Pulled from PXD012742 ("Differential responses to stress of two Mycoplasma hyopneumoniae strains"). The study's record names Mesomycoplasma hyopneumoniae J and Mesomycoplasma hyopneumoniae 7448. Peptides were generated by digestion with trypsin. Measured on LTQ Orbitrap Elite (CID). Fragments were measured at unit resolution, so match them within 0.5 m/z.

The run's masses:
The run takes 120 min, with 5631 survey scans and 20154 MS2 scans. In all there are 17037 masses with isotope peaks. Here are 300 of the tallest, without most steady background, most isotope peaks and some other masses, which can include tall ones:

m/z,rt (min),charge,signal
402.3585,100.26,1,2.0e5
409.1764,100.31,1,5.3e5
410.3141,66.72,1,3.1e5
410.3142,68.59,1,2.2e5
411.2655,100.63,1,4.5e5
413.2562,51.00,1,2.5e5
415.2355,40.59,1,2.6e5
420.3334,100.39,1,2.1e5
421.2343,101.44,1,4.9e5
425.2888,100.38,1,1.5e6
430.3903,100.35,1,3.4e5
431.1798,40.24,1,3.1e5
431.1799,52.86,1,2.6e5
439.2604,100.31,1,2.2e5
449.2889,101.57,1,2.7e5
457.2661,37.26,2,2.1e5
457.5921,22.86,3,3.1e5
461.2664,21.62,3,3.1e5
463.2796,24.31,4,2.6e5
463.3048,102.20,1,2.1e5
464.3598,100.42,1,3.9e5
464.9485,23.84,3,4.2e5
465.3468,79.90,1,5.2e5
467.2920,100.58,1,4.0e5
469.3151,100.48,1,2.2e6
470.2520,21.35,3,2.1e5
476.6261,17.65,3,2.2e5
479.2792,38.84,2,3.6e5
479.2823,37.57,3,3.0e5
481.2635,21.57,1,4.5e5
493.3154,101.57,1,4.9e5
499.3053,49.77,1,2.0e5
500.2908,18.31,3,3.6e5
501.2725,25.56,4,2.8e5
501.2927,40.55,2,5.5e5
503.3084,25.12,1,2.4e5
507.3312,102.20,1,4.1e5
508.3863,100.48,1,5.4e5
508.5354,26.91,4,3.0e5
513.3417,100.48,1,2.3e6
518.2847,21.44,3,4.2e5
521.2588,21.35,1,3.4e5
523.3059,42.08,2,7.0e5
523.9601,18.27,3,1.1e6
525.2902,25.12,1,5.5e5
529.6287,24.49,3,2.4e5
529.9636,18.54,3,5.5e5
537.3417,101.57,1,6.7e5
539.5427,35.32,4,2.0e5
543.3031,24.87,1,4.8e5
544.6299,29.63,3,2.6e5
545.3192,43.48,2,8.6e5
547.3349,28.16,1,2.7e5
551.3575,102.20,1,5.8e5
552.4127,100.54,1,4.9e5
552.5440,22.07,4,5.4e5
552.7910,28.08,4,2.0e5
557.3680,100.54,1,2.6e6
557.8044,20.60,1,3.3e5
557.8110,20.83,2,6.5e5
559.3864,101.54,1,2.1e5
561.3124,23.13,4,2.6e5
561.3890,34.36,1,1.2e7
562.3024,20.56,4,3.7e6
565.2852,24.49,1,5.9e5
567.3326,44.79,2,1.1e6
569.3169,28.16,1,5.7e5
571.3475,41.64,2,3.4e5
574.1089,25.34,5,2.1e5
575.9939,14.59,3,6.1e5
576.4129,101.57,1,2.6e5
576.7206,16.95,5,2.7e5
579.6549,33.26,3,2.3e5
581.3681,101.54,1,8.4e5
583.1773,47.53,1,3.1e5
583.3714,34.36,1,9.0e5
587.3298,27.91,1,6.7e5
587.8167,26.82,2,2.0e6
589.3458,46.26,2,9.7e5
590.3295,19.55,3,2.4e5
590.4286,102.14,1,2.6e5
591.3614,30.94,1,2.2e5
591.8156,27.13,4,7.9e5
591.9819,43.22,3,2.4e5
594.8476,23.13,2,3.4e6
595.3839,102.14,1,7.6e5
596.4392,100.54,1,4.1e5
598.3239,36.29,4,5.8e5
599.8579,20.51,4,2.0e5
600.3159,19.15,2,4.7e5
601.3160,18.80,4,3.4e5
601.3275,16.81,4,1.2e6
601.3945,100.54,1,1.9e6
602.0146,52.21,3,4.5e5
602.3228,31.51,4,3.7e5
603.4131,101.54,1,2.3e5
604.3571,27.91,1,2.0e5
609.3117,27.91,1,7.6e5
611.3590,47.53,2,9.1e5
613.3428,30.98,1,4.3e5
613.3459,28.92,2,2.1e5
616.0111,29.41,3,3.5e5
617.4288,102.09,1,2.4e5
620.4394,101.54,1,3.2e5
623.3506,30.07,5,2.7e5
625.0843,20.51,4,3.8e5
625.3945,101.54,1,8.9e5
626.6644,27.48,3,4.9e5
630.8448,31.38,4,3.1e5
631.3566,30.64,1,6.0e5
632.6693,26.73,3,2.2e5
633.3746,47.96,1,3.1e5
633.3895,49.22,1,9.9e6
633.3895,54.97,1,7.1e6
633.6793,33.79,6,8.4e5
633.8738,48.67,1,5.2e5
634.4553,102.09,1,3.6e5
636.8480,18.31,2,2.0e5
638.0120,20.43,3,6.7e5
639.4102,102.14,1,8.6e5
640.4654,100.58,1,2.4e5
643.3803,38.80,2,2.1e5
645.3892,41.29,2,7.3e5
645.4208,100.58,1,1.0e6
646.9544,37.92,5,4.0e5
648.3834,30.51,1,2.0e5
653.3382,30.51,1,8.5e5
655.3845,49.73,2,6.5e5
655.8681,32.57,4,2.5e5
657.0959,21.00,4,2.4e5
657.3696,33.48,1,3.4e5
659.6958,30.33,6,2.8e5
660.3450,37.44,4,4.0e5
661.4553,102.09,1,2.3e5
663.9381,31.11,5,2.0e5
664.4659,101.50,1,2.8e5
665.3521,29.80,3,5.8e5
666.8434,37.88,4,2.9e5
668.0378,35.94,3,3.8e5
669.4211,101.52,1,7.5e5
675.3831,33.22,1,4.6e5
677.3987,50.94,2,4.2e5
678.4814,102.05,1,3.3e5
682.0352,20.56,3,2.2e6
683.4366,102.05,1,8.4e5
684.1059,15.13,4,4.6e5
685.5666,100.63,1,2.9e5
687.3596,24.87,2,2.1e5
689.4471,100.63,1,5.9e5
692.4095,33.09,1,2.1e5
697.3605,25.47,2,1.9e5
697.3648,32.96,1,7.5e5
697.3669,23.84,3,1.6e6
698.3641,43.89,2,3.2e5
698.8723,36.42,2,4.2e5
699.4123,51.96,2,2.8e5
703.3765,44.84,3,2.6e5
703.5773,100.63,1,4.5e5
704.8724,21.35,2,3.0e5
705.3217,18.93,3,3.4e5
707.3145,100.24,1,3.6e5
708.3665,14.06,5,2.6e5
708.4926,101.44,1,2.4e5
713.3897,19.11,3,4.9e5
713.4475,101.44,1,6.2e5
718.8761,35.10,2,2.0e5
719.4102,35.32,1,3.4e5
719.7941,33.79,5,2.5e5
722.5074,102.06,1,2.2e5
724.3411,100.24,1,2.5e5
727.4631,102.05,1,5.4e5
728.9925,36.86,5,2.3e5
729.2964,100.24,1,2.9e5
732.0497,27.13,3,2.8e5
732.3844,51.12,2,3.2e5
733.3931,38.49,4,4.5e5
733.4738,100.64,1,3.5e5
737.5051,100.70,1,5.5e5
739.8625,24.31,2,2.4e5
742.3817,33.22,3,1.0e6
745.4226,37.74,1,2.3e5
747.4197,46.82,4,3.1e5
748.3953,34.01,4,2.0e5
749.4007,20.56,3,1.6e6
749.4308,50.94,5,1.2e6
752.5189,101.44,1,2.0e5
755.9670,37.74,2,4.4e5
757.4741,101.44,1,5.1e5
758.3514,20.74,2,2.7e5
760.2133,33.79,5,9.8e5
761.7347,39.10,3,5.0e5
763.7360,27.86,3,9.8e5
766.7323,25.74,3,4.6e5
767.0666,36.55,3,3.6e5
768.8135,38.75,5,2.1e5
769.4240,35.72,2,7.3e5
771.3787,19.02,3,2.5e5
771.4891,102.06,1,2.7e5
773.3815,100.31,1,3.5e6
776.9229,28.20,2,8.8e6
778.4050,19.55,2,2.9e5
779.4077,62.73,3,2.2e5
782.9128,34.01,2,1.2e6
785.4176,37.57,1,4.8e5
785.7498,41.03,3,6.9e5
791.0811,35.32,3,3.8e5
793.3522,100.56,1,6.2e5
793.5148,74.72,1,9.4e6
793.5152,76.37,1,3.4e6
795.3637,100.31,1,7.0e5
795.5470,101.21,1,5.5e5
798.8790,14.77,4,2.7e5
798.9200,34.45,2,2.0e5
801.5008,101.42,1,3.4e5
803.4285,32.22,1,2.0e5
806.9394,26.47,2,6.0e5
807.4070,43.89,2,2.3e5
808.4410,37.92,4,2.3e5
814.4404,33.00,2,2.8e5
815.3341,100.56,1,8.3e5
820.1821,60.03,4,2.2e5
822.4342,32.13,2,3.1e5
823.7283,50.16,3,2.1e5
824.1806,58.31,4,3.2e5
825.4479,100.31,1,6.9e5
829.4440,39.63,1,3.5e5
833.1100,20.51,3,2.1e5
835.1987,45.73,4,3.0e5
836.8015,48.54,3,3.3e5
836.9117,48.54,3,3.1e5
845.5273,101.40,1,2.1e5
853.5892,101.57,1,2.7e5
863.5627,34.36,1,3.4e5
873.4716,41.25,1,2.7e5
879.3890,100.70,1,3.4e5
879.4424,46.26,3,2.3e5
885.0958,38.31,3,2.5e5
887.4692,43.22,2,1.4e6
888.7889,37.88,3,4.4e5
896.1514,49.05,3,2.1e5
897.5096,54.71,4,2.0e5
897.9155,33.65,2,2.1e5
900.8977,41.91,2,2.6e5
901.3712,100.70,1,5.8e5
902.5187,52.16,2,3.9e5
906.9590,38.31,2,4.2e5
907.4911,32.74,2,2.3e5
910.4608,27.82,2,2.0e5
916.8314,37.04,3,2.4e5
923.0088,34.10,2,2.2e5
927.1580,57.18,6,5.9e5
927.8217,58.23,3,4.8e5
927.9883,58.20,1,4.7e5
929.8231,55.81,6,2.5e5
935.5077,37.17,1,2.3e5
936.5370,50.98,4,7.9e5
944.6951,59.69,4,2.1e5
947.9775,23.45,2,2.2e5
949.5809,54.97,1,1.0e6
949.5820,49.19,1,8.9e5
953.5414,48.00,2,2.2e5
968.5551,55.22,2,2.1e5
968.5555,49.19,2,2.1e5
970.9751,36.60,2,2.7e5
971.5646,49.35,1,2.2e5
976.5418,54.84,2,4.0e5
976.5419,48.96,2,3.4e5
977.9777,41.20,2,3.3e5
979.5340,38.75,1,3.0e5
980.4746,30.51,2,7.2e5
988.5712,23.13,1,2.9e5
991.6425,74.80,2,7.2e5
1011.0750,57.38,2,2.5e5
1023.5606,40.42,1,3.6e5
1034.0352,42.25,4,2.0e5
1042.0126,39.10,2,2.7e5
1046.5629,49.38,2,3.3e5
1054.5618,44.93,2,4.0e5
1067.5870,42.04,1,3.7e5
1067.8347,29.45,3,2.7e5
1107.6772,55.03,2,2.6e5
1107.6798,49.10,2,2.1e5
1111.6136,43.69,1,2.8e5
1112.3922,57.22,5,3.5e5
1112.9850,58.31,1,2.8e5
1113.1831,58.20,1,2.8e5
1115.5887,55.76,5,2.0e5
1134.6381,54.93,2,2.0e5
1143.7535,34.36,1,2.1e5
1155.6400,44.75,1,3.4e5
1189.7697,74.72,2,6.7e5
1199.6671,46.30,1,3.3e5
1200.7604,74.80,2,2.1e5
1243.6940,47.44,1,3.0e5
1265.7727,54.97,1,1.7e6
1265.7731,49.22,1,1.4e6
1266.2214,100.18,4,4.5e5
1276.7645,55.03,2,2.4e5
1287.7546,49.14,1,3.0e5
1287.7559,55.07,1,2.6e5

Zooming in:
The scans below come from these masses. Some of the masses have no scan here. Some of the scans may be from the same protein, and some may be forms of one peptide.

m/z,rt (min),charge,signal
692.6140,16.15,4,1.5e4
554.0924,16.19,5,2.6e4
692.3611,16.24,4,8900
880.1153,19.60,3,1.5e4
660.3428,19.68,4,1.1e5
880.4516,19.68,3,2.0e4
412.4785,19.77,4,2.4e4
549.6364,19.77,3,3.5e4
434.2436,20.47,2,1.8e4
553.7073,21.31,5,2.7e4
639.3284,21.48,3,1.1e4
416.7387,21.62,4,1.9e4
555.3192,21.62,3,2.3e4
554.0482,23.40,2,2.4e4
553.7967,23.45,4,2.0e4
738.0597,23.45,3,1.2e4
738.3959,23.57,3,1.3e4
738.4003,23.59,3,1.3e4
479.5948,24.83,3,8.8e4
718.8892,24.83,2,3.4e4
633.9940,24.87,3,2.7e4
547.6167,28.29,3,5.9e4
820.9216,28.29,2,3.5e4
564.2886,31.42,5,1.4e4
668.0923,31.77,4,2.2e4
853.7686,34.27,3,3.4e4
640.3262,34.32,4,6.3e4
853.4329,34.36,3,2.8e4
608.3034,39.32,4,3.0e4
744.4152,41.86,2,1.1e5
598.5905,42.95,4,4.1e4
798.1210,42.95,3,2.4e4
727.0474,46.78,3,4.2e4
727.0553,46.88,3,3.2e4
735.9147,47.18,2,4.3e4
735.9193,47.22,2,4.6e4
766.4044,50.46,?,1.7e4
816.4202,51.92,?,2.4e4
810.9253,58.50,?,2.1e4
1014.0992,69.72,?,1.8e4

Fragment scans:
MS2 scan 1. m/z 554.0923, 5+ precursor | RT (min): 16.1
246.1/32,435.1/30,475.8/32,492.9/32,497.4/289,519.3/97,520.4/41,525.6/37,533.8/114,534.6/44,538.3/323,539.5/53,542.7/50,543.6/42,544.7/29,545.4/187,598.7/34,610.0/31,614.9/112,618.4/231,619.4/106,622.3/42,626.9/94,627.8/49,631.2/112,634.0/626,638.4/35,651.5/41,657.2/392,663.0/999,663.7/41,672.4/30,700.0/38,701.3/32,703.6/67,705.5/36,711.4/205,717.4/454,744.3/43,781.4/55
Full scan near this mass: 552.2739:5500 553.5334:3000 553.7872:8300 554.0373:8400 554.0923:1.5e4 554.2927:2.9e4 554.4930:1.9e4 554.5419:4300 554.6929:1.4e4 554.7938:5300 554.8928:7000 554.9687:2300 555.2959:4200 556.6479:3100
Assignment: KNLYVYSGSEHPHLGQNPEKLEVK
Confidence in the match: fairly confident, 90%
Source protein: Large ribosomal subunit protein uL13 (rplM, Q4A776)
Fragment matches:
y2: 246.1
b4: 519.3
b4 isotope: 520.4
y16^3: 614.9
b5: 618.4
b5 isotope: 619.4
y17^3: 634.0
y18^3: 663.0
y19^3: 717.4
b6: 781.4

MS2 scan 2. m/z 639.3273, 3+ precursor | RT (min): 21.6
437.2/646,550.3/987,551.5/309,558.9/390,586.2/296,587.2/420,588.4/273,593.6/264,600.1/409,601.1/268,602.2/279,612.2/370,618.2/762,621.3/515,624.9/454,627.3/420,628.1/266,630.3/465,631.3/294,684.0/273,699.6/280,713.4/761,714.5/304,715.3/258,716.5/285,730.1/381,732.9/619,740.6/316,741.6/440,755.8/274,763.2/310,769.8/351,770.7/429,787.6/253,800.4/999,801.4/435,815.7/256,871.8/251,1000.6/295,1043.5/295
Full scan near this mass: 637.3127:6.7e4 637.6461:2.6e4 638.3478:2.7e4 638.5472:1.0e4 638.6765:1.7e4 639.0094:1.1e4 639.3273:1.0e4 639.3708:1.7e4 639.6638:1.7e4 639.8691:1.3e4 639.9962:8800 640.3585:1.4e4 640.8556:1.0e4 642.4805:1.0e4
Assignment: M[Oxidation]KKLNLENESYIFDR
Confidence in the match: confident, 99%
Source protein: Large ribosomal subunit protein uL18 (rplR, Q4A8I7)
Fragment matches:
y3: 437.2
y4: 550.3
y4 isotope: 551.5
b9^2: 558.9
y9^2: 587.2
b10^2: 602.2
b11^2: 684.0
y5: 713.4
y5 isotope: 714.5
a6: 716.5
b12^2: 740.6
y6: 800.4
y6 isotope: 801.4
b14^2: 871.8
y8: 1043.5

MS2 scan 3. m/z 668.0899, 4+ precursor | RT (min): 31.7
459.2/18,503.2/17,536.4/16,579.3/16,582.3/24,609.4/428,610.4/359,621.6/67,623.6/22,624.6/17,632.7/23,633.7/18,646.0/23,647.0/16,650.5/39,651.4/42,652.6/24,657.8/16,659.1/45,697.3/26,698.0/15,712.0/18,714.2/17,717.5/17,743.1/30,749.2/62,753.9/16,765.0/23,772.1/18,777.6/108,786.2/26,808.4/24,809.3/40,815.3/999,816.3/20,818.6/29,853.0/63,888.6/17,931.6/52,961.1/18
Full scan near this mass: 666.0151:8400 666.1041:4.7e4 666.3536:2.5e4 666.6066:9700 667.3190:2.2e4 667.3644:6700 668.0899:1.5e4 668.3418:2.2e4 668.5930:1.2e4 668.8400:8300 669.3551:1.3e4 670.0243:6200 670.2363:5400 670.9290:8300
Assignment: LISEDHLPEEIEFNSAENDKLVK
Confidence in the match: confident, 99%
Source protein: Helicase/UvrB N-terminal domain-containing protein (MHP7448_0317, Q4A850)
Fragment matches:
b10^2: 582.3
y12^2: 697.3
b7: 808.4
y21^3: 815.3
y14^2: 818.6
y16^2: 931.6

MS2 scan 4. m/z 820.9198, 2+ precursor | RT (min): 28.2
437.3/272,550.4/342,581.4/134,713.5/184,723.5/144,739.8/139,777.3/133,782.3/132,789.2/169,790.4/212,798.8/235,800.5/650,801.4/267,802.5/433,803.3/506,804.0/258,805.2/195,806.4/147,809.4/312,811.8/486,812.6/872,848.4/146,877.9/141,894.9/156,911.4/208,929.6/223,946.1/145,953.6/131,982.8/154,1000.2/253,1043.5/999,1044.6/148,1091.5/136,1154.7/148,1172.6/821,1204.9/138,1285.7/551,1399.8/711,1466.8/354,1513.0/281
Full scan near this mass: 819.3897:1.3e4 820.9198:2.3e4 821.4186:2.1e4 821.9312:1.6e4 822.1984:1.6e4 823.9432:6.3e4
Relative to scan 2, this peptide measures about 275.14 Da lighter. Recurring here: scan 2's y3, y4, y5, y6 and y8.
Assignment: KLNLENESYIFDR
Confidence in the match: confident, 99%
Source protein: Large ribosomal subunit protein uL18 (rplR, Q4A8I7)
Fragment matches:
y3: 437.3
y4: 550.4
b5-17: 581.4
y5: 713.5
y6: 800.5
y6 isotope: 801.4
prec-18^2: 811.8
y7: 929.6
y8: 1043.5
y8 isotope: 1044.6
b9: 1091.5
y9-18: 1154.7
y9: 1172.6
y10: 1285.7
y11: 1399.8
b12: 1466.8
y12: 1513.0

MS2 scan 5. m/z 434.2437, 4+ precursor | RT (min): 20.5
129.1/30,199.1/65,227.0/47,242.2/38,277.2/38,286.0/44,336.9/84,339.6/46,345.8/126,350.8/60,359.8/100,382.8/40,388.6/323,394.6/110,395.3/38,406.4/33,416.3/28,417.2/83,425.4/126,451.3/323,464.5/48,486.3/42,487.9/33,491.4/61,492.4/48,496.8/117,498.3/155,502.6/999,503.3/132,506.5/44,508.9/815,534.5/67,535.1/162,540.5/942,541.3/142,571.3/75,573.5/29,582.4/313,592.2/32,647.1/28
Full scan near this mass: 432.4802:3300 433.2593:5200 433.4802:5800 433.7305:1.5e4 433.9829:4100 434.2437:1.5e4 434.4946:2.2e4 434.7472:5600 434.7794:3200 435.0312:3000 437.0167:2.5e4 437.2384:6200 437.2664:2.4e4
Assignment: IKISEFDLNNEKVGK
Confidence in the match: fairly confident, 95%
Source protein: Acyl carrier protein phosphodiesterase (acpD, Q4A7R8)
Fragment matches:
y1-18: 129.1
b2: 242.2
b6^2: 359.8
y10^3: 388.6
y7^2: 394.6
b7^2: 417.2
b4-17: 425.4
y8^2: 451.3
y13^3: 498.3
y9^2: 508.9
b5: 571.3
y10^2: 582.4
y11^2: 647.1

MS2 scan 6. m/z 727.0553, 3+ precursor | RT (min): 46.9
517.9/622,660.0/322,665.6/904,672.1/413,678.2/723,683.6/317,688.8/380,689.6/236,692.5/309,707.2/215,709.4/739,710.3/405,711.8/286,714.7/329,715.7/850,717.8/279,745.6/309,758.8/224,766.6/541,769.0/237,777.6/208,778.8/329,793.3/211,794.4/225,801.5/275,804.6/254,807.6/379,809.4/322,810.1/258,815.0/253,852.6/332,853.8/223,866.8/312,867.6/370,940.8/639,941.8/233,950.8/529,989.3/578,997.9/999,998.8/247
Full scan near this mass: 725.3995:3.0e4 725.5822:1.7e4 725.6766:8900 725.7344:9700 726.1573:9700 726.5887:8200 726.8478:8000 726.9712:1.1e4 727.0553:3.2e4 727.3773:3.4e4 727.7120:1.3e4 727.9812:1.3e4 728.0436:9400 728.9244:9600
Assignment: NANFDKNLLDNIKKAAENF
Confidence in the match: fairly confident, 90%
Source protein: Acyl carrier protein phosphodiesterase (acpD, Q4A7R8)
Fragment matches:
y9^2: 517.9
y17^3: 665.6
y12^2: 688.8
y13^2: 745.6
y7: 807.6
y14^2: 809.4
b14^2: 815.0
y15^2: 866.8
y16^2: 940.8
b17^2: 950.8
y17^2: 997.9

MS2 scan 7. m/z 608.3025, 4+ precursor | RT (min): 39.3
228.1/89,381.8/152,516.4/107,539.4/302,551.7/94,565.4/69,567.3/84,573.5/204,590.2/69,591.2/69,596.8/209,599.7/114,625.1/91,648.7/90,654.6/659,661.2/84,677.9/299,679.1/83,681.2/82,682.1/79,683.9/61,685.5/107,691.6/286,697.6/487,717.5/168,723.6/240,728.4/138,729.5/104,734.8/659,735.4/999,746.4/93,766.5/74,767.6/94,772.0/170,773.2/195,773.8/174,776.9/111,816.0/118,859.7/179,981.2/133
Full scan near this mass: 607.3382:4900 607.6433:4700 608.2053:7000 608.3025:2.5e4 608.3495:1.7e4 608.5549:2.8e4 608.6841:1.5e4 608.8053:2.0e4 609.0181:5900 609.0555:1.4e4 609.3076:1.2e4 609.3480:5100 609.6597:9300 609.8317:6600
Assignment: LNLENESYIFDRSGYLFHGR
Confidence in the match: fairly confident, 90%
Source protein: Large ribosomal subunit protein uL18 (rplR, Q4A8I7)
Fragment matches:
b2: 228.1
y4: 516.4
y14^3: 573.5
y16^3: 654.6
y11^2: 677.9
y17^3: 697.6
y12^2: 734.8
y18^3: 735.4
y19^3: 773.2
y13^2: 816.0
y14^2: 859.7
y16^2: 981.2

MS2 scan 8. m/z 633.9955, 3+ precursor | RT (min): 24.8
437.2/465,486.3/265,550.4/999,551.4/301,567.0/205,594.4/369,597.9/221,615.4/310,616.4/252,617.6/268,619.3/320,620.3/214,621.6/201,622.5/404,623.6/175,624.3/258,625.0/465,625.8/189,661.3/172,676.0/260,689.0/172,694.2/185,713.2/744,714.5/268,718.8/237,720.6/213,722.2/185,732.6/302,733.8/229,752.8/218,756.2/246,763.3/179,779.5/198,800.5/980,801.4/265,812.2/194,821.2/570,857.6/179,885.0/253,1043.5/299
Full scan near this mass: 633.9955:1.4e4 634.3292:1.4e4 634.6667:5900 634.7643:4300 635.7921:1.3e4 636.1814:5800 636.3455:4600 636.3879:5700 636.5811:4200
Against scan 2, the neutral mass is about 16.00 Da lighter. Shared peaks include scan 2's y3, y4, y5, y6 and y8. Moved by the same mass, divided by the ion's charge: scan 2's b10^2 to 594.4, b11^2 to 676.0, b12^2 to 732.6.
Assignment: MKKLNLENESYIFDR
Confidence in the match: confident, 99%
Source protein: Large ribosomal subunit protein uL18 (rplR, Q4A8I7)
Fragment matches:
y3: 437.2
b8^2: 486.3
y4: 550.4
y4 isotope: 551.4
b10^2: 594.4
b5: 615.4
b11^2: 676.0
y5: 713.2
b12^2: 732.6
y6: 800.5
y6 isotope: 801.4
y13^2: 821.2
b7: 857.6
y14^2: 885.0
y8: 1043.5

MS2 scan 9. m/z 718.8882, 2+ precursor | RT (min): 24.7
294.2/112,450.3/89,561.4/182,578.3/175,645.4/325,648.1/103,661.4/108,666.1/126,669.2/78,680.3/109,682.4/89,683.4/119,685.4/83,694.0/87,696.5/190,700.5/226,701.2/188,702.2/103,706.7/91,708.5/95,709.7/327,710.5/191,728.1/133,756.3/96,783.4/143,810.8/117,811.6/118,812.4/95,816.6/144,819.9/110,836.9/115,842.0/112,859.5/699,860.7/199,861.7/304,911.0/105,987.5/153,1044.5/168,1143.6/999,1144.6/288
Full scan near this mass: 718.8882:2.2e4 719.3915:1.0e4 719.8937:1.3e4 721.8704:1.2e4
Assignment: AFANALRDQGVKF
Confidence in the match: fairly confident, 90%
Source protein: Large ribosomal subunit protein uL18 (rplR, Q4A8I7)
Fragment matches:
y2: 294.2
y4: 450.3
y5-17: 561.4
y5: 578.3
y12^2: 683.4
prec-18^2: 709.7
b8: 859.5
b9: 987.5
b10: 1044.5
b11: 1143.6
b11 isotope: 1144.6

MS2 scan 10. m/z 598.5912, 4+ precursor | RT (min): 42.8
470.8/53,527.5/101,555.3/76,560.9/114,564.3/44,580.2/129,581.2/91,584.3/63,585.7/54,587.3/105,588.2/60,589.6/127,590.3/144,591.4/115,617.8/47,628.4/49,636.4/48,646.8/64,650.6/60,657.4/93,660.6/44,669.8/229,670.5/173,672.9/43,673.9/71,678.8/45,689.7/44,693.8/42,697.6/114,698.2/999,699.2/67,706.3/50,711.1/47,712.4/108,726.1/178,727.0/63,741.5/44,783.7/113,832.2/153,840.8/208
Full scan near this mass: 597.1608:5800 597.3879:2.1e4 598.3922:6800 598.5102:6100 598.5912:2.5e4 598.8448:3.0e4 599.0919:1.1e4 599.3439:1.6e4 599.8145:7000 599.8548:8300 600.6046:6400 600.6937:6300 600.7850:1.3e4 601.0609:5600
Assignment: KGGSVGLLNNLENVQIILSAHSK
Confidence in the match: fairly confident, 90%
Source protein: Acyl carrier protein phosphodiesterase (acpD, Q4A7R8)
Fragment matches:
b11^2: 527.5
y15^3: 560.9
y12^2: 669.8
b14^2: 698.2
b8: 712.4
y14^2: 783.7
y15^2: 840.8

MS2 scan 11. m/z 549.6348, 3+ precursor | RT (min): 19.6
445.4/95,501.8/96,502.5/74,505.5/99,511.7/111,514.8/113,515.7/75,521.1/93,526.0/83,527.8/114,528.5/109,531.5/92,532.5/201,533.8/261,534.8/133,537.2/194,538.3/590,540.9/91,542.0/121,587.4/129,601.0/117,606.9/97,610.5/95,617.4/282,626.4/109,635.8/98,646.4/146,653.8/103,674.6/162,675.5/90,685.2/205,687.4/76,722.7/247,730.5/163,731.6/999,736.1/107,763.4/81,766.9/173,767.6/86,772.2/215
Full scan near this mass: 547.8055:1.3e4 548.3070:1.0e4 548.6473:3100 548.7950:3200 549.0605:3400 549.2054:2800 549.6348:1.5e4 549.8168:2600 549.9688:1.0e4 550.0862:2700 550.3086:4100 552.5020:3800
Relative to scan 6, the neutral mass is about 532.26 Da lighter. Shifted by that mass, divided by the ion's charge: scan 6's y15^2 to 601.0 (y10^2 here), y16^2 to 674.6 (y11^2 here), y17^2 to 731.6 (y12^2 here).
Assignment: NANFDKNLLDNIKK
Confidence in the match: confident, 99%
Source protein: Acyl carrier protein phosphodiesterase (acpD, Q4A7R8)
Fragment matches:
y4: 502.5
y10^2: 601.0
y5: 617.4
y11^2: 674.6
y6: 730.5
y12^2: 731.6

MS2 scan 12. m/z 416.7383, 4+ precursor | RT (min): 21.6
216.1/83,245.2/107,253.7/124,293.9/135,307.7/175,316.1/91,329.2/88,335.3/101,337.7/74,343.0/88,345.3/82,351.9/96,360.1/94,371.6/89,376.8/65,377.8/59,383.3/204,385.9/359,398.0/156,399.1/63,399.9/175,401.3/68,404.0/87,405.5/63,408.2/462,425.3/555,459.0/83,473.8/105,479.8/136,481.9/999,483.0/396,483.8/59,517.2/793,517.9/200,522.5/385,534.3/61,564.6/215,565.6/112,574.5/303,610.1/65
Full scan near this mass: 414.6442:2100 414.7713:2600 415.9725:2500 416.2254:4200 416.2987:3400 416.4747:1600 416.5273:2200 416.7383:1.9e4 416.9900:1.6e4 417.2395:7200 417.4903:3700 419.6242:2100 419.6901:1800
Assignment: VKAFANALRDQGVKF
Confidence in the match: confident, 99%
Source protein: Large ribosomal subunit protein uL18 (rplR, Q4A8I7)
Fragment matches:
b7^2: 351.9
b8^2: 408.2
y7^2: 425.3
y13^3: 479.8
y8^2: 481.9
y9^2 or b5: 517.2
y14^3: 522.5
y10^2: 574.5
y11^2: 610.1

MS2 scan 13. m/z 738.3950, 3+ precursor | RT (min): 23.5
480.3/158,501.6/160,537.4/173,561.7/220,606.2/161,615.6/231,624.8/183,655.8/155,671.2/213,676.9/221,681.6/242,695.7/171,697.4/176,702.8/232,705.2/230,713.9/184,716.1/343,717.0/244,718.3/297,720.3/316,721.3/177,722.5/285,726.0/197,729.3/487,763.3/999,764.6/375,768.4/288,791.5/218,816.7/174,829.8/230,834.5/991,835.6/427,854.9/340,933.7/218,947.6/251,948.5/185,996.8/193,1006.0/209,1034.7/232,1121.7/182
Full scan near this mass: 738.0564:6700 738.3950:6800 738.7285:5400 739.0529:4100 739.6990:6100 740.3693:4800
Assignment: SN[Deamidated]GYKGNIVSASSLAPDLYKK
Confidence in the match: leaning, 65%
Other contenders: SNGYKGNIVSASSLAPDLYKK with an M+1 precursor [doubtful, 20%]
Deamidation and a 13C precursor both add about 1 Da.
Source protein: Large ribosomal subunit protein uL18 (rplR, Q4A8I7)
Fragment matches (best match):
y10^2: 561.7
b7: 722.5
b15^2: 726.0
y6: 763.3
y7: 834.5
y8: 947.6
y8 isotope: 948.5
y9: 1034.7
y10: 1121.7

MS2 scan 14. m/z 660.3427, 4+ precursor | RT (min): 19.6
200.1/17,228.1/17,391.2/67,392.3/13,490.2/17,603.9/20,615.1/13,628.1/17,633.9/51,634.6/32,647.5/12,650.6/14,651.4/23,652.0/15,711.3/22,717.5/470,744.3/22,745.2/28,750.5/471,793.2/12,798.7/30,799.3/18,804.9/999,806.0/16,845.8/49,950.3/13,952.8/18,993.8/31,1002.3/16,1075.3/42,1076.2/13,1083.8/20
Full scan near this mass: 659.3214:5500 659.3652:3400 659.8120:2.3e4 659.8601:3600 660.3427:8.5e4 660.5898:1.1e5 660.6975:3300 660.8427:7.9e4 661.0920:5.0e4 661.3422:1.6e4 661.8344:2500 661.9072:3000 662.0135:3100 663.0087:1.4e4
Against scan 1, this peptide measures about 128.08 Da lighter. Shared peaks include that scan's y17^3 and y19^3. Shifted by that mass: that scan's b4 to 391.2 (b3 here).
Assignment: NLYVYSGSEHPHLGQNPEKLEVK
Confidence in the match: fairly confident, 90%
Source protein: Large ribosomal subunit protein uL13 (rplM, Q4A776)
Fragment matches:
b3: 391.2
b3 isotope: 392.3
y17^3: 633.9
y19^3: 717.5
y20^3: 750.5
y18^2: 993.8
y19^2: 1075.3

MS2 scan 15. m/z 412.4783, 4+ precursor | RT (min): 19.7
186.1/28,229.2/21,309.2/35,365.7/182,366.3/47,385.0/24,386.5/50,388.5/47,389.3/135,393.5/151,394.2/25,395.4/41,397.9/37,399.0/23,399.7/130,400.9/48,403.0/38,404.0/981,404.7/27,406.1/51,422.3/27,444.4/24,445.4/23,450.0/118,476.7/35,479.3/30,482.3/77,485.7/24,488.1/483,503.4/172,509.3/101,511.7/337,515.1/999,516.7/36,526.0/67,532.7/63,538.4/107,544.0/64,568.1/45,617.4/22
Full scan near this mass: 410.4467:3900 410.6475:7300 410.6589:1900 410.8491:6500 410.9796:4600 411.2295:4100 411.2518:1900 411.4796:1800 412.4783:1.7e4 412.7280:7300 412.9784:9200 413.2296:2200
Compared with scan 6, the neutral mass is about 532.26 Da lighter. Shifted by that mass, divided by the ion's charge: scan 6's y12^2 to 422.3 (y7^2 here), y13^2 to 479.3 (y8^2 here), y17^3 to 488.1 (y12^3 here).
Assignment: NANFDKNLLDNIKK
Confidence in the match: confident, 99%
Source protein: Acyl carrier protein phosphodiesterase (acpD, Q4A7R8)
Fragment matches:
b2: 186.1
y6^2: 365.7
y7^2: 422.3
y11^3 or b8-18^2: 450.0
y8^2: 479.3
y12^3: 488.1
y13^3: 511.7
y5: 617.4

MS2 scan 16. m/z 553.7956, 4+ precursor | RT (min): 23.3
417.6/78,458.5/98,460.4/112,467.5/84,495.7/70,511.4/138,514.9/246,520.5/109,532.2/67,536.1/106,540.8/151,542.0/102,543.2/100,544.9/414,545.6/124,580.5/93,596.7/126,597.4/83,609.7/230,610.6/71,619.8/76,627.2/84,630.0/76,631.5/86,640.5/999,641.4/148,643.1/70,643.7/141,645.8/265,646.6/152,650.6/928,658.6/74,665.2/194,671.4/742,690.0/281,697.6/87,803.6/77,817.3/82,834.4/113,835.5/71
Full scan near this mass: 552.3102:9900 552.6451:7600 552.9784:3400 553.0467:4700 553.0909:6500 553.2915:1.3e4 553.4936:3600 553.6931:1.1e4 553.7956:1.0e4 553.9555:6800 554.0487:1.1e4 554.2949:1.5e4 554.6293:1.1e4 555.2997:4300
Assignment: SNGYKGNIVSASSLAPDLYKK
Confidence in the match: fairly confident, 90%
Source protein: Large ribosomal subunit protein uL18 (rplR, Q4A8I7)
Fragment matches:
b9^2: 467.5
b5-18: 532.2
y12^2: 640.5
y19^3: 671.4
y13^2 or b14^2: 690.0
y15^2: 803.6
y7 or b8: 834.4

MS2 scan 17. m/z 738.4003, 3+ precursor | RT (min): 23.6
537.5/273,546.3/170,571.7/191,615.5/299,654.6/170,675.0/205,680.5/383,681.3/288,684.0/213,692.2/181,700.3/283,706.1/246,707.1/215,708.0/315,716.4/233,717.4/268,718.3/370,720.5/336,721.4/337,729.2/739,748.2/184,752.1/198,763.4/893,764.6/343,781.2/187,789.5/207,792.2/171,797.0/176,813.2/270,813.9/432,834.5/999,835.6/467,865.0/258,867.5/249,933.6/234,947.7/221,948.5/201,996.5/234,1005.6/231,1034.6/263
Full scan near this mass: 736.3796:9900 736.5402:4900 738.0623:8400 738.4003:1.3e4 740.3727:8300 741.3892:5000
Assignment: SNGYKGNIVSASSLAPDLYKK with an M+1 precursor
Confidence in the match: leaning, 80%
Other contenders: SN[Deamidated]GYKGNIVSASSLAPDLYKK [doubtful, 10%]
Deamidation and a 13C precursor both add about 1 Da.
Source protein: Large ribosomal subunit protein uL18 (rplR, Q4A8I7)
Fragment matches (best match):
b11-18^2: 537.5
b11^2: 546.3
b15-18^2: 716.4
b7: 721.4
y6: 763.4
y7 or b8: 834.5
b9: 933.6
y8: 947.7
y9: 1034.6

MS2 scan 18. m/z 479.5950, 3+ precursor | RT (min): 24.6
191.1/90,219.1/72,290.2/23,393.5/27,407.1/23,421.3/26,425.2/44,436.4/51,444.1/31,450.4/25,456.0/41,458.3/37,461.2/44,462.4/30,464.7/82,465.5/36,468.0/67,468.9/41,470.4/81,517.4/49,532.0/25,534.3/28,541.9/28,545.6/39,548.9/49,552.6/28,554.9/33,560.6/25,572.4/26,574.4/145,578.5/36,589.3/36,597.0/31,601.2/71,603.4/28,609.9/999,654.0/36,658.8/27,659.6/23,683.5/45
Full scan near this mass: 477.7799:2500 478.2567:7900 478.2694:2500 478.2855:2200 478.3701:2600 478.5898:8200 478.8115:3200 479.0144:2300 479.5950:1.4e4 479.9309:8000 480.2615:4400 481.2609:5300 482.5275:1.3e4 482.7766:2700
Assignment: AFANALRDQGVKF
Confidence in the match: confident, 99%
Source protein: Large ribosomal subunit protein uL18 (rplR, Q4A8I7)
Fragment matches:
a2: 191.1
b2: 219.1
b3: 290.2
y9^2: 517.4
y10^2: 574.4
y5: 578.5
y11^2: 609.9
y12^2: 683.5

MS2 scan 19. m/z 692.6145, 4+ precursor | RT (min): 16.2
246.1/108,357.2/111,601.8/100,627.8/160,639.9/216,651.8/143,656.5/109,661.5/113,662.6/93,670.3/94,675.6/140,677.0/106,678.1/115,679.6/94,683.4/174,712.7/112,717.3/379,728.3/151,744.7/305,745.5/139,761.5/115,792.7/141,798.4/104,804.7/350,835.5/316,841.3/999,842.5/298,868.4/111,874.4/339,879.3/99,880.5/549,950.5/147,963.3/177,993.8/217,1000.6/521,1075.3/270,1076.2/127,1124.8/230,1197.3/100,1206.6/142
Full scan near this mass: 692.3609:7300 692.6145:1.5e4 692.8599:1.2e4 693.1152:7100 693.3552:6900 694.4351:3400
Assignment: KNLYVYSGSEHPHLGQNPEKLEVK with an M+1 precursor
Confidence in the match: leaning, 70%
Other contenders: KNLYVYSGSEHPHLGQN[Deamidated]PEKLEVK [doubtful, 5%]
Source protein: Large ribosomal subunit protein uL13 (rplM, Q4A776), if the peptide is right
Fragment matches (best match):
y2: 246.1
y3-18: 357.2
y11^2 or y17-18^3: 627.8
b11^2: 639.9
b12-18^2: 679.6
y19^3: 717.3
y13^2: 744.7
b21^3 or y21-18^3: 798.4
b22^3: 841.3
b7: 868.4
b23^3: 874.4
y23^3: 880.5
y17^2: 950.5
b17^2: 963.3
y18^2: 993.8
y19^2: 1075.3
y20^2: 1124.8
y21^2: 1206.6

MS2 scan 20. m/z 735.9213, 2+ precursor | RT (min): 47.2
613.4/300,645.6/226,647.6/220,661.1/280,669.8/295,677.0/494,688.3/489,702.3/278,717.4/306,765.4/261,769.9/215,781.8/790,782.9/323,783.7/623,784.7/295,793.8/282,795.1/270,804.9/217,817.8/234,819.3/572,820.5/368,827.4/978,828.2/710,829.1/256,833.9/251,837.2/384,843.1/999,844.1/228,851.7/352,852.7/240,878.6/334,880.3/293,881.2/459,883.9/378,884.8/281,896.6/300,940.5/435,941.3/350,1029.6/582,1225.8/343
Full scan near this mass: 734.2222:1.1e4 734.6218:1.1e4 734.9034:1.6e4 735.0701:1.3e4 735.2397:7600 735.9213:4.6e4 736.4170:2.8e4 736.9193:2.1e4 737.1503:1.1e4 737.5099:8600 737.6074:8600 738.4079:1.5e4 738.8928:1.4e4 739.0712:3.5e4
Assignment: EKIAPMLLTDIIN
Confidence in the match: fairly confident, 90%
Source protein: Helicase/UvrB N-terminal domain-containing protein (MHP7448_0317, Q4A850)
Fragment matches:
y6: 688.3
b7-18: 765.4
b8: 896.6
y9: 1029.6
b11: 1225.8

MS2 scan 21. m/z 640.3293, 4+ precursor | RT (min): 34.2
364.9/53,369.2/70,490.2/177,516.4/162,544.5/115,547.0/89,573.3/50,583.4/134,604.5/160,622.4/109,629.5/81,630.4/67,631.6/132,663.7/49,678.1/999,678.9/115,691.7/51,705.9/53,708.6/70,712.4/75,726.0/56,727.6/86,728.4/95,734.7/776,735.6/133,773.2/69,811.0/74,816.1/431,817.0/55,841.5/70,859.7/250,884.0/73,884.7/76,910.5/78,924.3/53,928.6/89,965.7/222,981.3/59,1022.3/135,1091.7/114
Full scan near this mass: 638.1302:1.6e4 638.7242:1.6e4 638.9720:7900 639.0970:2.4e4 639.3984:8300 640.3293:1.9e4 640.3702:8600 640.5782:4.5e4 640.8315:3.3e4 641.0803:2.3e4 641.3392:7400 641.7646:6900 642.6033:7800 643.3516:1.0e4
Compared with scan 7, the neutral mass is about 128.11 Da heavier. Recurring here: that scan's y4, y11^2, y12^2, y13^2, y14^2, y16^2 and y19^3.
Assignment: KLNLENESYIFDRSGYLFHGR
Confidence in the match: confident, 99%
Source protein: Large ribosomal subunit protein uL18 (rplR, Q4A8I7)
Fragment matches:
y3: 369.2
y12^3: 490.2
y4: 516.4
y13^3: 544.5
y10^2: 604.5
y5: 629.5
y11^2: 678.1
b6: 712.4
y12^2: 734.7
y19^3: 773.2
y13^2: 816.1
b7: 841.5
y14^2: 859.7
b15^2: 884.0
b8-18: 910.5
y15^2: 924.3
b8: 928.6
b16^2: 965.7
y16^2: 981.3
b17^2: 1022.3
b9: 1091.7

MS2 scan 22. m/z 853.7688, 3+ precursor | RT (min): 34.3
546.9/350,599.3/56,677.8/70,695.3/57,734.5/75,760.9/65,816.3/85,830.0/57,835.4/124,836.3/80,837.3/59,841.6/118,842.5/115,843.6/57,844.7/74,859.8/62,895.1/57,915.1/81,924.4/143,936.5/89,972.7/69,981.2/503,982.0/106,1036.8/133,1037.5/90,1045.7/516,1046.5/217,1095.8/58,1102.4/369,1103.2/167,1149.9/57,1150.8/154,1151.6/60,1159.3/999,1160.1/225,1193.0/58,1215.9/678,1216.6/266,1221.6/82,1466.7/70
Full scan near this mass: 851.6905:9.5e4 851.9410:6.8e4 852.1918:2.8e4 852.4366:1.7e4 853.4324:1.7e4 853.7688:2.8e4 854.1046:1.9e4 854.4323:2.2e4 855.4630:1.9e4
Assignment: KLN[Deamidated]LENESYIFDRSGYLFHGR
Confidence in the match: tentative, 40%
Other contenders: KLNLENESYIFDRSGYLFHGR with an M+1 precursor [doubtful, 30%]; KLNLEN[Deamidated]ESYIFDRSGYLFHGR [doubtful, 15%]
Deamidation and a 13C precursor both add about 1 Da.
Source protein: Large ribosomal subunit protein uL18 (rplR, Q4A8I7)
Fragment matches (best match):
b9^2 or y9^2: 546.9
b5: 599.3
y11^2: 677.8
b6-18: 695.3
y13^2: 816.3
y14^2: 859.8
y15-18^2: 915.1
y15^2: 924.4
y8: 936.5
y16^2: 981.2
y17^2: 1045.7
y18^2: 1102.4
y19-18^2: 1150.8
y19^2: 1159.3
b20^2: 1193.0
y20^2: 1215.9

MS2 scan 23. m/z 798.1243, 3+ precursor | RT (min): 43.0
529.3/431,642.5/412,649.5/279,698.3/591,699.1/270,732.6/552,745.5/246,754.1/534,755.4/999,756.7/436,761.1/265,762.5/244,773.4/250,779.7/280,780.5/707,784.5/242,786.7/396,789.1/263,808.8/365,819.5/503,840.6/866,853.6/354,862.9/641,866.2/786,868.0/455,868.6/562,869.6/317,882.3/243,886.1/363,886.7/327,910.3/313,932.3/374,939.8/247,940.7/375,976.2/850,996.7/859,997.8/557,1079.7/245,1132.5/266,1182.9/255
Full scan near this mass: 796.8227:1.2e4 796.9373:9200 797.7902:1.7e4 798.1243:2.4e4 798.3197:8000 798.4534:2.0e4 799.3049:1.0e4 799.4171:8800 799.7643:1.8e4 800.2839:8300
Assignment: KGGSVGLLNNLENVQIILSAHSK with an M+1 precursor
Confidence in the match: leaning, 80%
Source protein: Acyl carrier protein phosphodiesterase (acpD, Q4A7R8), if the peptide is right
Fragment matches:
y5: 529.3
y6: 642.5
b14^2: 698.3
y7: 755.4
b15^2: 762.5
y15^2: 840.6
y8: 868.6
y8 isotope: 869.6
b18^2: 932.3
b10: 940.7
y9: 996.7
y9 isotope: 997.8
b21^2: 1079.7
y22^2: 1132.5
b12: 1182.9

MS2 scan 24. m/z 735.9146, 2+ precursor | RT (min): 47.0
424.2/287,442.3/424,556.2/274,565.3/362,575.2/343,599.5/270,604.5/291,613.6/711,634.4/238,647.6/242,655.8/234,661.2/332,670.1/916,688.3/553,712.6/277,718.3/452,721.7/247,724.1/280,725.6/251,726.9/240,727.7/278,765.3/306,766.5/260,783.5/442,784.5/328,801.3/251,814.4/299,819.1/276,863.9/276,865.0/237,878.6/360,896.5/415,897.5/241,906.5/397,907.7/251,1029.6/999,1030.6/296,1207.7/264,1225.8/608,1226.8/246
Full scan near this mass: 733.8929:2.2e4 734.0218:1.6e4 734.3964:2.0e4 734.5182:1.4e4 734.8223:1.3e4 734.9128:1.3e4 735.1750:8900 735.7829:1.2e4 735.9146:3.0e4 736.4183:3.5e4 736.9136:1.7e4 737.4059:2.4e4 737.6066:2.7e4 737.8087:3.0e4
Same precursor as scan 20 and at about the same time. Recurring here: scan 20's b8, b11, y6 and y9.
Assignment: EKIAPMLLTDIIN
Confidence in the match: fairly confident, 90%
Source protein: Helicase/UvrB N-terminal domain-containing protein (MHP7448_0317, Q4A850)
Fragment matches:
b4-18: 424.2
b4: 442.3
y5: 575.2
b11^2: 613.6
b12^2 or b6: 670.1
y6: 688.3
prec-18^2: 726.9
b7-18: 765.3
b7: 783.5
y7: 801.3
b8-18: 878.6
b8: 896.5
b8 isotope: 897.5
y9: 1029.6
y9 isotope: 1030.6
b11-18: 1207.7
b11: 1225.8
b11 isotope: 1226.8

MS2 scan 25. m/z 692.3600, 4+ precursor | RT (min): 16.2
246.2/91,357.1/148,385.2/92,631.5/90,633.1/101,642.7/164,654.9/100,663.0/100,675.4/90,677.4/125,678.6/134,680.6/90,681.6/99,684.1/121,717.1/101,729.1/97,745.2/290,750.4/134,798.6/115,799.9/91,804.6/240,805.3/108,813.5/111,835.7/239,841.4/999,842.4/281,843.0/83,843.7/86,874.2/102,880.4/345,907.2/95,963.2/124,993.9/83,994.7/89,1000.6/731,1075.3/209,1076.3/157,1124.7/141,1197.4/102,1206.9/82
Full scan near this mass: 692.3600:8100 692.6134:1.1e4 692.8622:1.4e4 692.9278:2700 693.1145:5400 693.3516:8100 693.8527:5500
The same neutral mass as scan 1, at another charge and at about the same time. Recurring here: scan 1's y2, y18^3 and y19^3.
Assignment: KNLYVYSGSEHPHLGQNPEKLEVK
Confidence in the match: fairly confident, 90%
Source protein: Large ribosomal subunit protein uL13 (rplM, Q4A776)
Fragment matches:
y2: 246.2
y3-18: 357.1
y18^3: 663.0
y19^3: 717.1
y13^2: 745.2
y20^3: 750.4
y14^2 or b14^2: 813.5
b22^3: 841.4
y23^3: 880.4
b17^2: 963.2
y18^2: 993.9
y19^2: 1075.3
y20^2: 1124.7

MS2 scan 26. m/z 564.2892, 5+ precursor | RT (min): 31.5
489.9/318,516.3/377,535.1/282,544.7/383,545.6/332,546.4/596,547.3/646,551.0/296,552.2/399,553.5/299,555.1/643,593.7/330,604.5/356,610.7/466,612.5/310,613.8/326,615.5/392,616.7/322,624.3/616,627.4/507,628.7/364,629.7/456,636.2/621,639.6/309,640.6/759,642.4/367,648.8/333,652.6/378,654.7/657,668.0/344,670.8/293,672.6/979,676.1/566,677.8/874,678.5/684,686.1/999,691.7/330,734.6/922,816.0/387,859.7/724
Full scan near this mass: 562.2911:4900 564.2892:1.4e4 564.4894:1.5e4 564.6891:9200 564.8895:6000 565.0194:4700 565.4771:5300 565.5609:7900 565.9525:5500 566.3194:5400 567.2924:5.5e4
Compared with scan 21, this peptide measures about 259.12 Da heavier. The peaks in common include that scan's y4, y11^2, y12^2, y13^2 and y14^2.
Assignment: MKKLNLENESYIFDRSGYLFHGR
Confidence in the match: confident, 99%
Source protein: Large ribosomal subunit protein uL18 (rplR, Q4A8I7)
Fragment matches:
y4: 516.3
b9^2: 551.0
b5: 615.5
b11^2: 676.1
y11^2: 677.8
y12^2: 734.6
y13^2: 816.0
y14^2: 859.7

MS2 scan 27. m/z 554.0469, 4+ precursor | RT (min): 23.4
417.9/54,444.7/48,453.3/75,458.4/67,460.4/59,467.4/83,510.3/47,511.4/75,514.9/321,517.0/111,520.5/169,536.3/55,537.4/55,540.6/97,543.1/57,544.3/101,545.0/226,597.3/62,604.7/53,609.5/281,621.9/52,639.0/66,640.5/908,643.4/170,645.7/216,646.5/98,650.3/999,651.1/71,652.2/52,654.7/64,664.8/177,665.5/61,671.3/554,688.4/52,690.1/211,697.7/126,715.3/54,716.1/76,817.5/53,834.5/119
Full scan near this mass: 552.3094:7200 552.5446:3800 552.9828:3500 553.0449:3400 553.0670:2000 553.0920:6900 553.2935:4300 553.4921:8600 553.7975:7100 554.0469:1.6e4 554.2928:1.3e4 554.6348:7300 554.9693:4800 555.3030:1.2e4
Assignment: SN[Deamidated]GYKGNIVSASSLAPDLYKK
Confidence in the match: doubtful, 20%
Other contenders: SNGYKGNIVSASSLAPDLYKK with an M+1 precursor [doubtful, 5%]
Source protein: Large ribosomal subunit protein uL18 (rplR, Q4A8I7), if the peptide is right
Fragment matches (best match):
b10^2: 511.4
y12^2: 640.5
y19^3: 671.3
y7: 834.5

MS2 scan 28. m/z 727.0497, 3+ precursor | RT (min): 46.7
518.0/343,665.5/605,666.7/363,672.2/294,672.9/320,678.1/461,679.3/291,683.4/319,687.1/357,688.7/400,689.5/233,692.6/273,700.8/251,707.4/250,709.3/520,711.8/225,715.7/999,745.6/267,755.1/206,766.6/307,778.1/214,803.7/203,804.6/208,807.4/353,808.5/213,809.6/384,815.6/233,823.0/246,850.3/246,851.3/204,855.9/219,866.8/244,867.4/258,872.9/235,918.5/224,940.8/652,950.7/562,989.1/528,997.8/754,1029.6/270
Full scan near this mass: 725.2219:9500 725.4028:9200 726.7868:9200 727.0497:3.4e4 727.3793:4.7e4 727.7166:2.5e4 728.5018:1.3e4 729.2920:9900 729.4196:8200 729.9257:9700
Same precursor as scan 6 and at about the same time. The peaks in common include that scan's y7, y9^2, y12^2, y13^2, y14^2, y16^2, y17^2 and y17^3.
Assignment: NANFDKNLLDNIKKAAENF
Confidence in the match: confident, 99%
Source protein: Acyl carrier protein phosphodiesterase (acpD, Q4A7R8)
Fragment matches:
y9^2: 518.0
y17^3: 665.5
b18^3 or b6-18: 672.2
b12^2: 687.1
y12^2: 688.7
y13^2: 745.6
y7: 807.4
y7 isotope: 808.5
y14^2: 809.6
y15^2: 867.4
y16^2: 940.8
b17^2: 950.7
y17^2: 997.8

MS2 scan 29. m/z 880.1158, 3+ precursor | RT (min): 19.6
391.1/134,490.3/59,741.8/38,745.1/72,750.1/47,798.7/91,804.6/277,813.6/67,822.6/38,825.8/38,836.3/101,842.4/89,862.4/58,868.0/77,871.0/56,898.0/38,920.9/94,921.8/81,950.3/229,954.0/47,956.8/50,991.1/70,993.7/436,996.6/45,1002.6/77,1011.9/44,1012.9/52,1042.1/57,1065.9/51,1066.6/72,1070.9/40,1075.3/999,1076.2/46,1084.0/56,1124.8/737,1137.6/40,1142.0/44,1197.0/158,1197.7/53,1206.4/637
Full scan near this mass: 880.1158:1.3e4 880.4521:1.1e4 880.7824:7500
Same neutral mass as scan 14, at another charge and at about the same time. Shared peaks include that scan's b3, y18^2 and y19^2.
Assignment: NLYVYSGSEHPHLGQNPEKLEVK
Confidence in the match: confident, 99%
Source protein: Large ribosomal subunit protein uL13 (rplM, Q4A776)
Fragment matches:
b3: 391.1
b4: 490.3
y21^3 or y14-18^2: 804.6
y14^2: 813.6
y22-18^3 or y22-17^3: 836.3
y7: 842.4
y17^2: 950.3
y18^2: 993.7
b18^2: 1011.9
y19^2: 1075.3
y20^2: 1124.8
b21^2 or y21-18^2: 1197.0
y21^2: 1206.4

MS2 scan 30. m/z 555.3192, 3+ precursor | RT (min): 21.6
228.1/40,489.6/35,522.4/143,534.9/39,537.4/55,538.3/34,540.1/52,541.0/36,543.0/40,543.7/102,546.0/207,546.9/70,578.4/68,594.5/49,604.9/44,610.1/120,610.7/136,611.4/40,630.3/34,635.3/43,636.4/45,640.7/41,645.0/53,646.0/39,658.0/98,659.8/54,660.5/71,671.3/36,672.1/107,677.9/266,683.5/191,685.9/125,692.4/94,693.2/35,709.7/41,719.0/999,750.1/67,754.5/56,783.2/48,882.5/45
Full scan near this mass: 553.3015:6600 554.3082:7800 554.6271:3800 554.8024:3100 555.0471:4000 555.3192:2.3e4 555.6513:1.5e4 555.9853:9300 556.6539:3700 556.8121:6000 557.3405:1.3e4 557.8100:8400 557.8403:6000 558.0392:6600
Against scan 18, this peptide measures about 227.17 Da heavier. The peaks in common include that scan's y5, y11^2 and y12^2.
Assignment: VKAFANALRDQGVKF
Confidence in the match: confident, 99%
Source protein: Large ribosomal subunit protein uL18 (rplR, Q4A8I7)
Fragment matches:
b2: 228.1
y14^3: 522.4
b10^2: 543.7
y5: 578.4
y11^2: 610.1
b12^2: 636.4
y12^2: 683.5
b13^2: 685.9
y13^2: 719.0
b14^2: 750.1
y14^2: 783.2

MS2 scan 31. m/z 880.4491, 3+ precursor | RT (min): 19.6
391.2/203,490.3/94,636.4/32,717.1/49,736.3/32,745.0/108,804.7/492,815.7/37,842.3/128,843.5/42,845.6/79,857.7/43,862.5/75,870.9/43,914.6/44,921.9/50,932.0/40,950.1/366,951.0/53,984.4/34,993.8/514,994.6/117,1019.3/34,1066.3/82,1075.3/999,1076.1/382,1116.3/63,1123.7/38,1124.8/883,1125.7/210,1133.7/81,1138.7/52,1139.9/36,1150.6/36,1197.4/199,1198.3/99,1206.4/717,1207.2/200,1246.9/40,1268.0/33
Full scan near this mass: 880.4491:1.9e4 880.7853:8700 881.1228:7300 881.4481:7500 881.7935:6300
Assignment: NLYVYSGSEHPHLGQN[Deamidated]PEKLEVK
Confidence in the match: tentative, 40%
Other contenders: NLYVYSGSEHPHLGQNPEKLEVK with an M+1 precursor [doubtful, 35%]; NLYVYSGSEHPHLGQ[Deamidated]NPEKLEVK [doubtful, 15%]
Deamidation and a 13C precursor both add about 1 Da.
Source protein: Large ribosomal subunit protein uL13 (rplM, Q4A776)
Fragment matches (best match):
b3: 391.2
b4: 490.3
y13-18^2: 736.3
y21^3: 804.7
y7 or b15^2: 842.3
y16^2: 921.9
y17^2: 950.1
y18^2: 993.8
y19-18^2: 1066.3
y19^2: 1075.3
y20^2: 1124.8
b10: 1150.6
b21^2 or y21-18^2: 1197.4
y21^2: 1206.4
b22^2: 1246.9

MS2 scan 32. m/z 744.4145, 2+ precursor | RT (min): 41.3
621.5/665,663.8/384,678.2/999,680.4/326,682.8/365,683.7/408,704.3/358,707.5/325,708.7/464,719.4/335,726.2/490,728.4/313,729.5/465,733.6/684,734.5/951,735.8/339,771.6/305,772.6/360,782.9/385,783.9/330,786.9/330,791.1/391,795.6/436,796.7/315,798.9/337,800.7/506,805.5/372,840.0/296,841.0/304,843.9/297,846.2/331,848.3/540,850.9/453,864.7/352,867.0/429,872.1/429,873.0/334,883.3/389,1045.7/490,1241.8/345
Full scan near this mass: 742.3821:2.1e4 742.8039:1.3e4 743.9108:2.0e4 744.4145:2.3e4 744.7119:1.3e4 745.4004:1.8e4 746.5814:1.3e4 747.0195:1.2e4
Assignment: unidentified

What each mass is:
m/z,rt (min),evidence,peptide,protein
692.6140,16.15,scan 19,KNLYVYSGSEHPHLGQNPEKLEVK with an M+1 precursor (uncertain),"rplM, if the peptide is right"
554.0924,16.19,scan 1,KNLYVYSGSEHPHLGQNPEKLEVK,rplM
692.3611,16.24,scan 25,KNLYVYSGSEHPHLGQNPEKLEVK,rplM
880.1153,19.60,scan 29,NLYVYSGSEHPHLGQNPEKLEVK,rplM
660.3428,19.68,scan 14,NLYVYSGSEHPHLGQNPEKLEVK,rplM
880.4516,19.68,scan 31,NLYVYSGSEHPHLGQN[Deamidated]PEKLEVK (uncertain),rplM
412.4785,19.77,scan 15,NANFDKNLLDNIKK,acpD
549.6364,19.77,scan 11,NANFDKNLLDNIKK,acpD
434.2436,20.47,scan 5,IKISEFDLNNEKVGK,acpD
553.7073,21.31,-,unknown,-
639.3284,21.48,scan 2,M[Oxidation]KKLNLENESYIFDR,rplR
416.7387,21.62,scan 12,VKAFANALRDQGVKF,rplR
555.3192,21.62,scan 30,VKAFANALRDQGVKF,rplR
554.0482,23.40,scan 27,SN[Deamidated]GYKGNIVSASSLAPDLYKK (only a guess),"rplR, if the peptide is right"
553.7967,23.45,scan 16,SNGYKGNIVSASSLAPDLYKK,rplR
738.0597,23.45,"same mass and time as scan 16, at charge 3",SNGYKGNIVSASSLAPDLYKK,rplR
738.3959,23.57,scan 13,SN[Deamidated]GYKGNIVSASSLAPDLYKK (uncertain),rplR
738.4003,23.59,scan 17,SNGYKGNIVSASSLAPDLYKK with an M+1 precursor (uncertain),rplR
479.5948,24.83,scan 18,AFANALRDQGVKF,rplR
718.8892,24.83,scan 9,AFANALRDQGVKF,rplR
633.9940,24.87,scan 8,MKKLNLENESYIFDR,rplR
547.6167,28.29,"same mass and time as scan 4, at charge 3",KLNLENESYIFDR,rplR
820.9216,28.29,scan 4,KLNLENESYIFDR,rplR
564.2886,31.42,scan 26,MKKLNLENESYIFDRSGYLFHGR,rplR
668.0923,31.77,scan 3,LISEDHLPEEIEFNSAENDKLVK,Helicase/UvrB N-terminal domain-containing protein (Q4A850)
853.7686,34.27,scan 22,KLN[Deamidated]LENESYIFDRSGYLFHGR (uncertain),rplR
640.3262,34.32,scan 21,KLNLENESYIFDRSGYLFHGR,rplR
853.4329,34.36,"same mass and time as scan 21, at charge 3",KLNLENESYIFDRSGYLFHGR,rplR
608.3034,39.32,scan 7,LNLENESYIFDRSGYLFHGR,rplR
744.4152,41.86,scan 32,unknown,-
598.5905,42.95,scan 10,KGGSVGLLNNLENVQIILSAHSK,acpD
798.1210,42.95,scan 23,KGGSVGLLNNLENVQIILSAHSK with an M+1 precursor (uncertain),"acpD, if the peptide is right"
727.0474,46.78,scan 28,NANFDKNLLDNIKKAAENF,acpD
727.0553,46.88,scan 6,NANFDKNLLDNIKKAAENF,acpD
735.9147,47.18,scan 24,EKIAPMLLTDIIN,Helicase/UvrB N-terminal domain-containing protein (Q4A850)
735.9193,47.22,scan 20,EKIAPMLLTDIIN,Helicase/UvrB N-terminal domain-containing protein (Q4A850)
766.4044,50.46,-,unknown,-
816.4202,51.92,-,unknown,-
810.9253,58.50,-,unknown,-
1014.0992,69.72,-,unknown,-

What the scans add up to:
- Scans 1, 14, 25, 29 and 31: 2 peptides of Large ribosomal subunit protein uL13 (rplM, Q4A776). These scans cover residues 121-144 of its 144 residues. Scan 19 may belong here too.
- Scans 2, 4, 7, 8, 9, 12, 13, 16, 17, 18, 21, 22, 26 and 30: 8 peptides of Large ribosomal subunit protein uL18 (rplR, Q4A8I7). These scans cover residues 63-121 of its 121 residues. Scan 27 may belong here too.
- Scans 3, 20 and 24: 2 peptides of Helicase/UvrB N-terminal domain-containing protein (MHP7448_0317, Q4A850). These scans cover residues 580-602 and 772-784 of its 784 residues.
- Scans 5, 6, 10, 11, 15 and 28: 4 peptides of Acyl carrier protein phosphodiesterase (acpD, Q4A7R8). These scans cover residues 35-49, 115-137 and 176-194 of its 194 residues. Scan 23 may belong here too.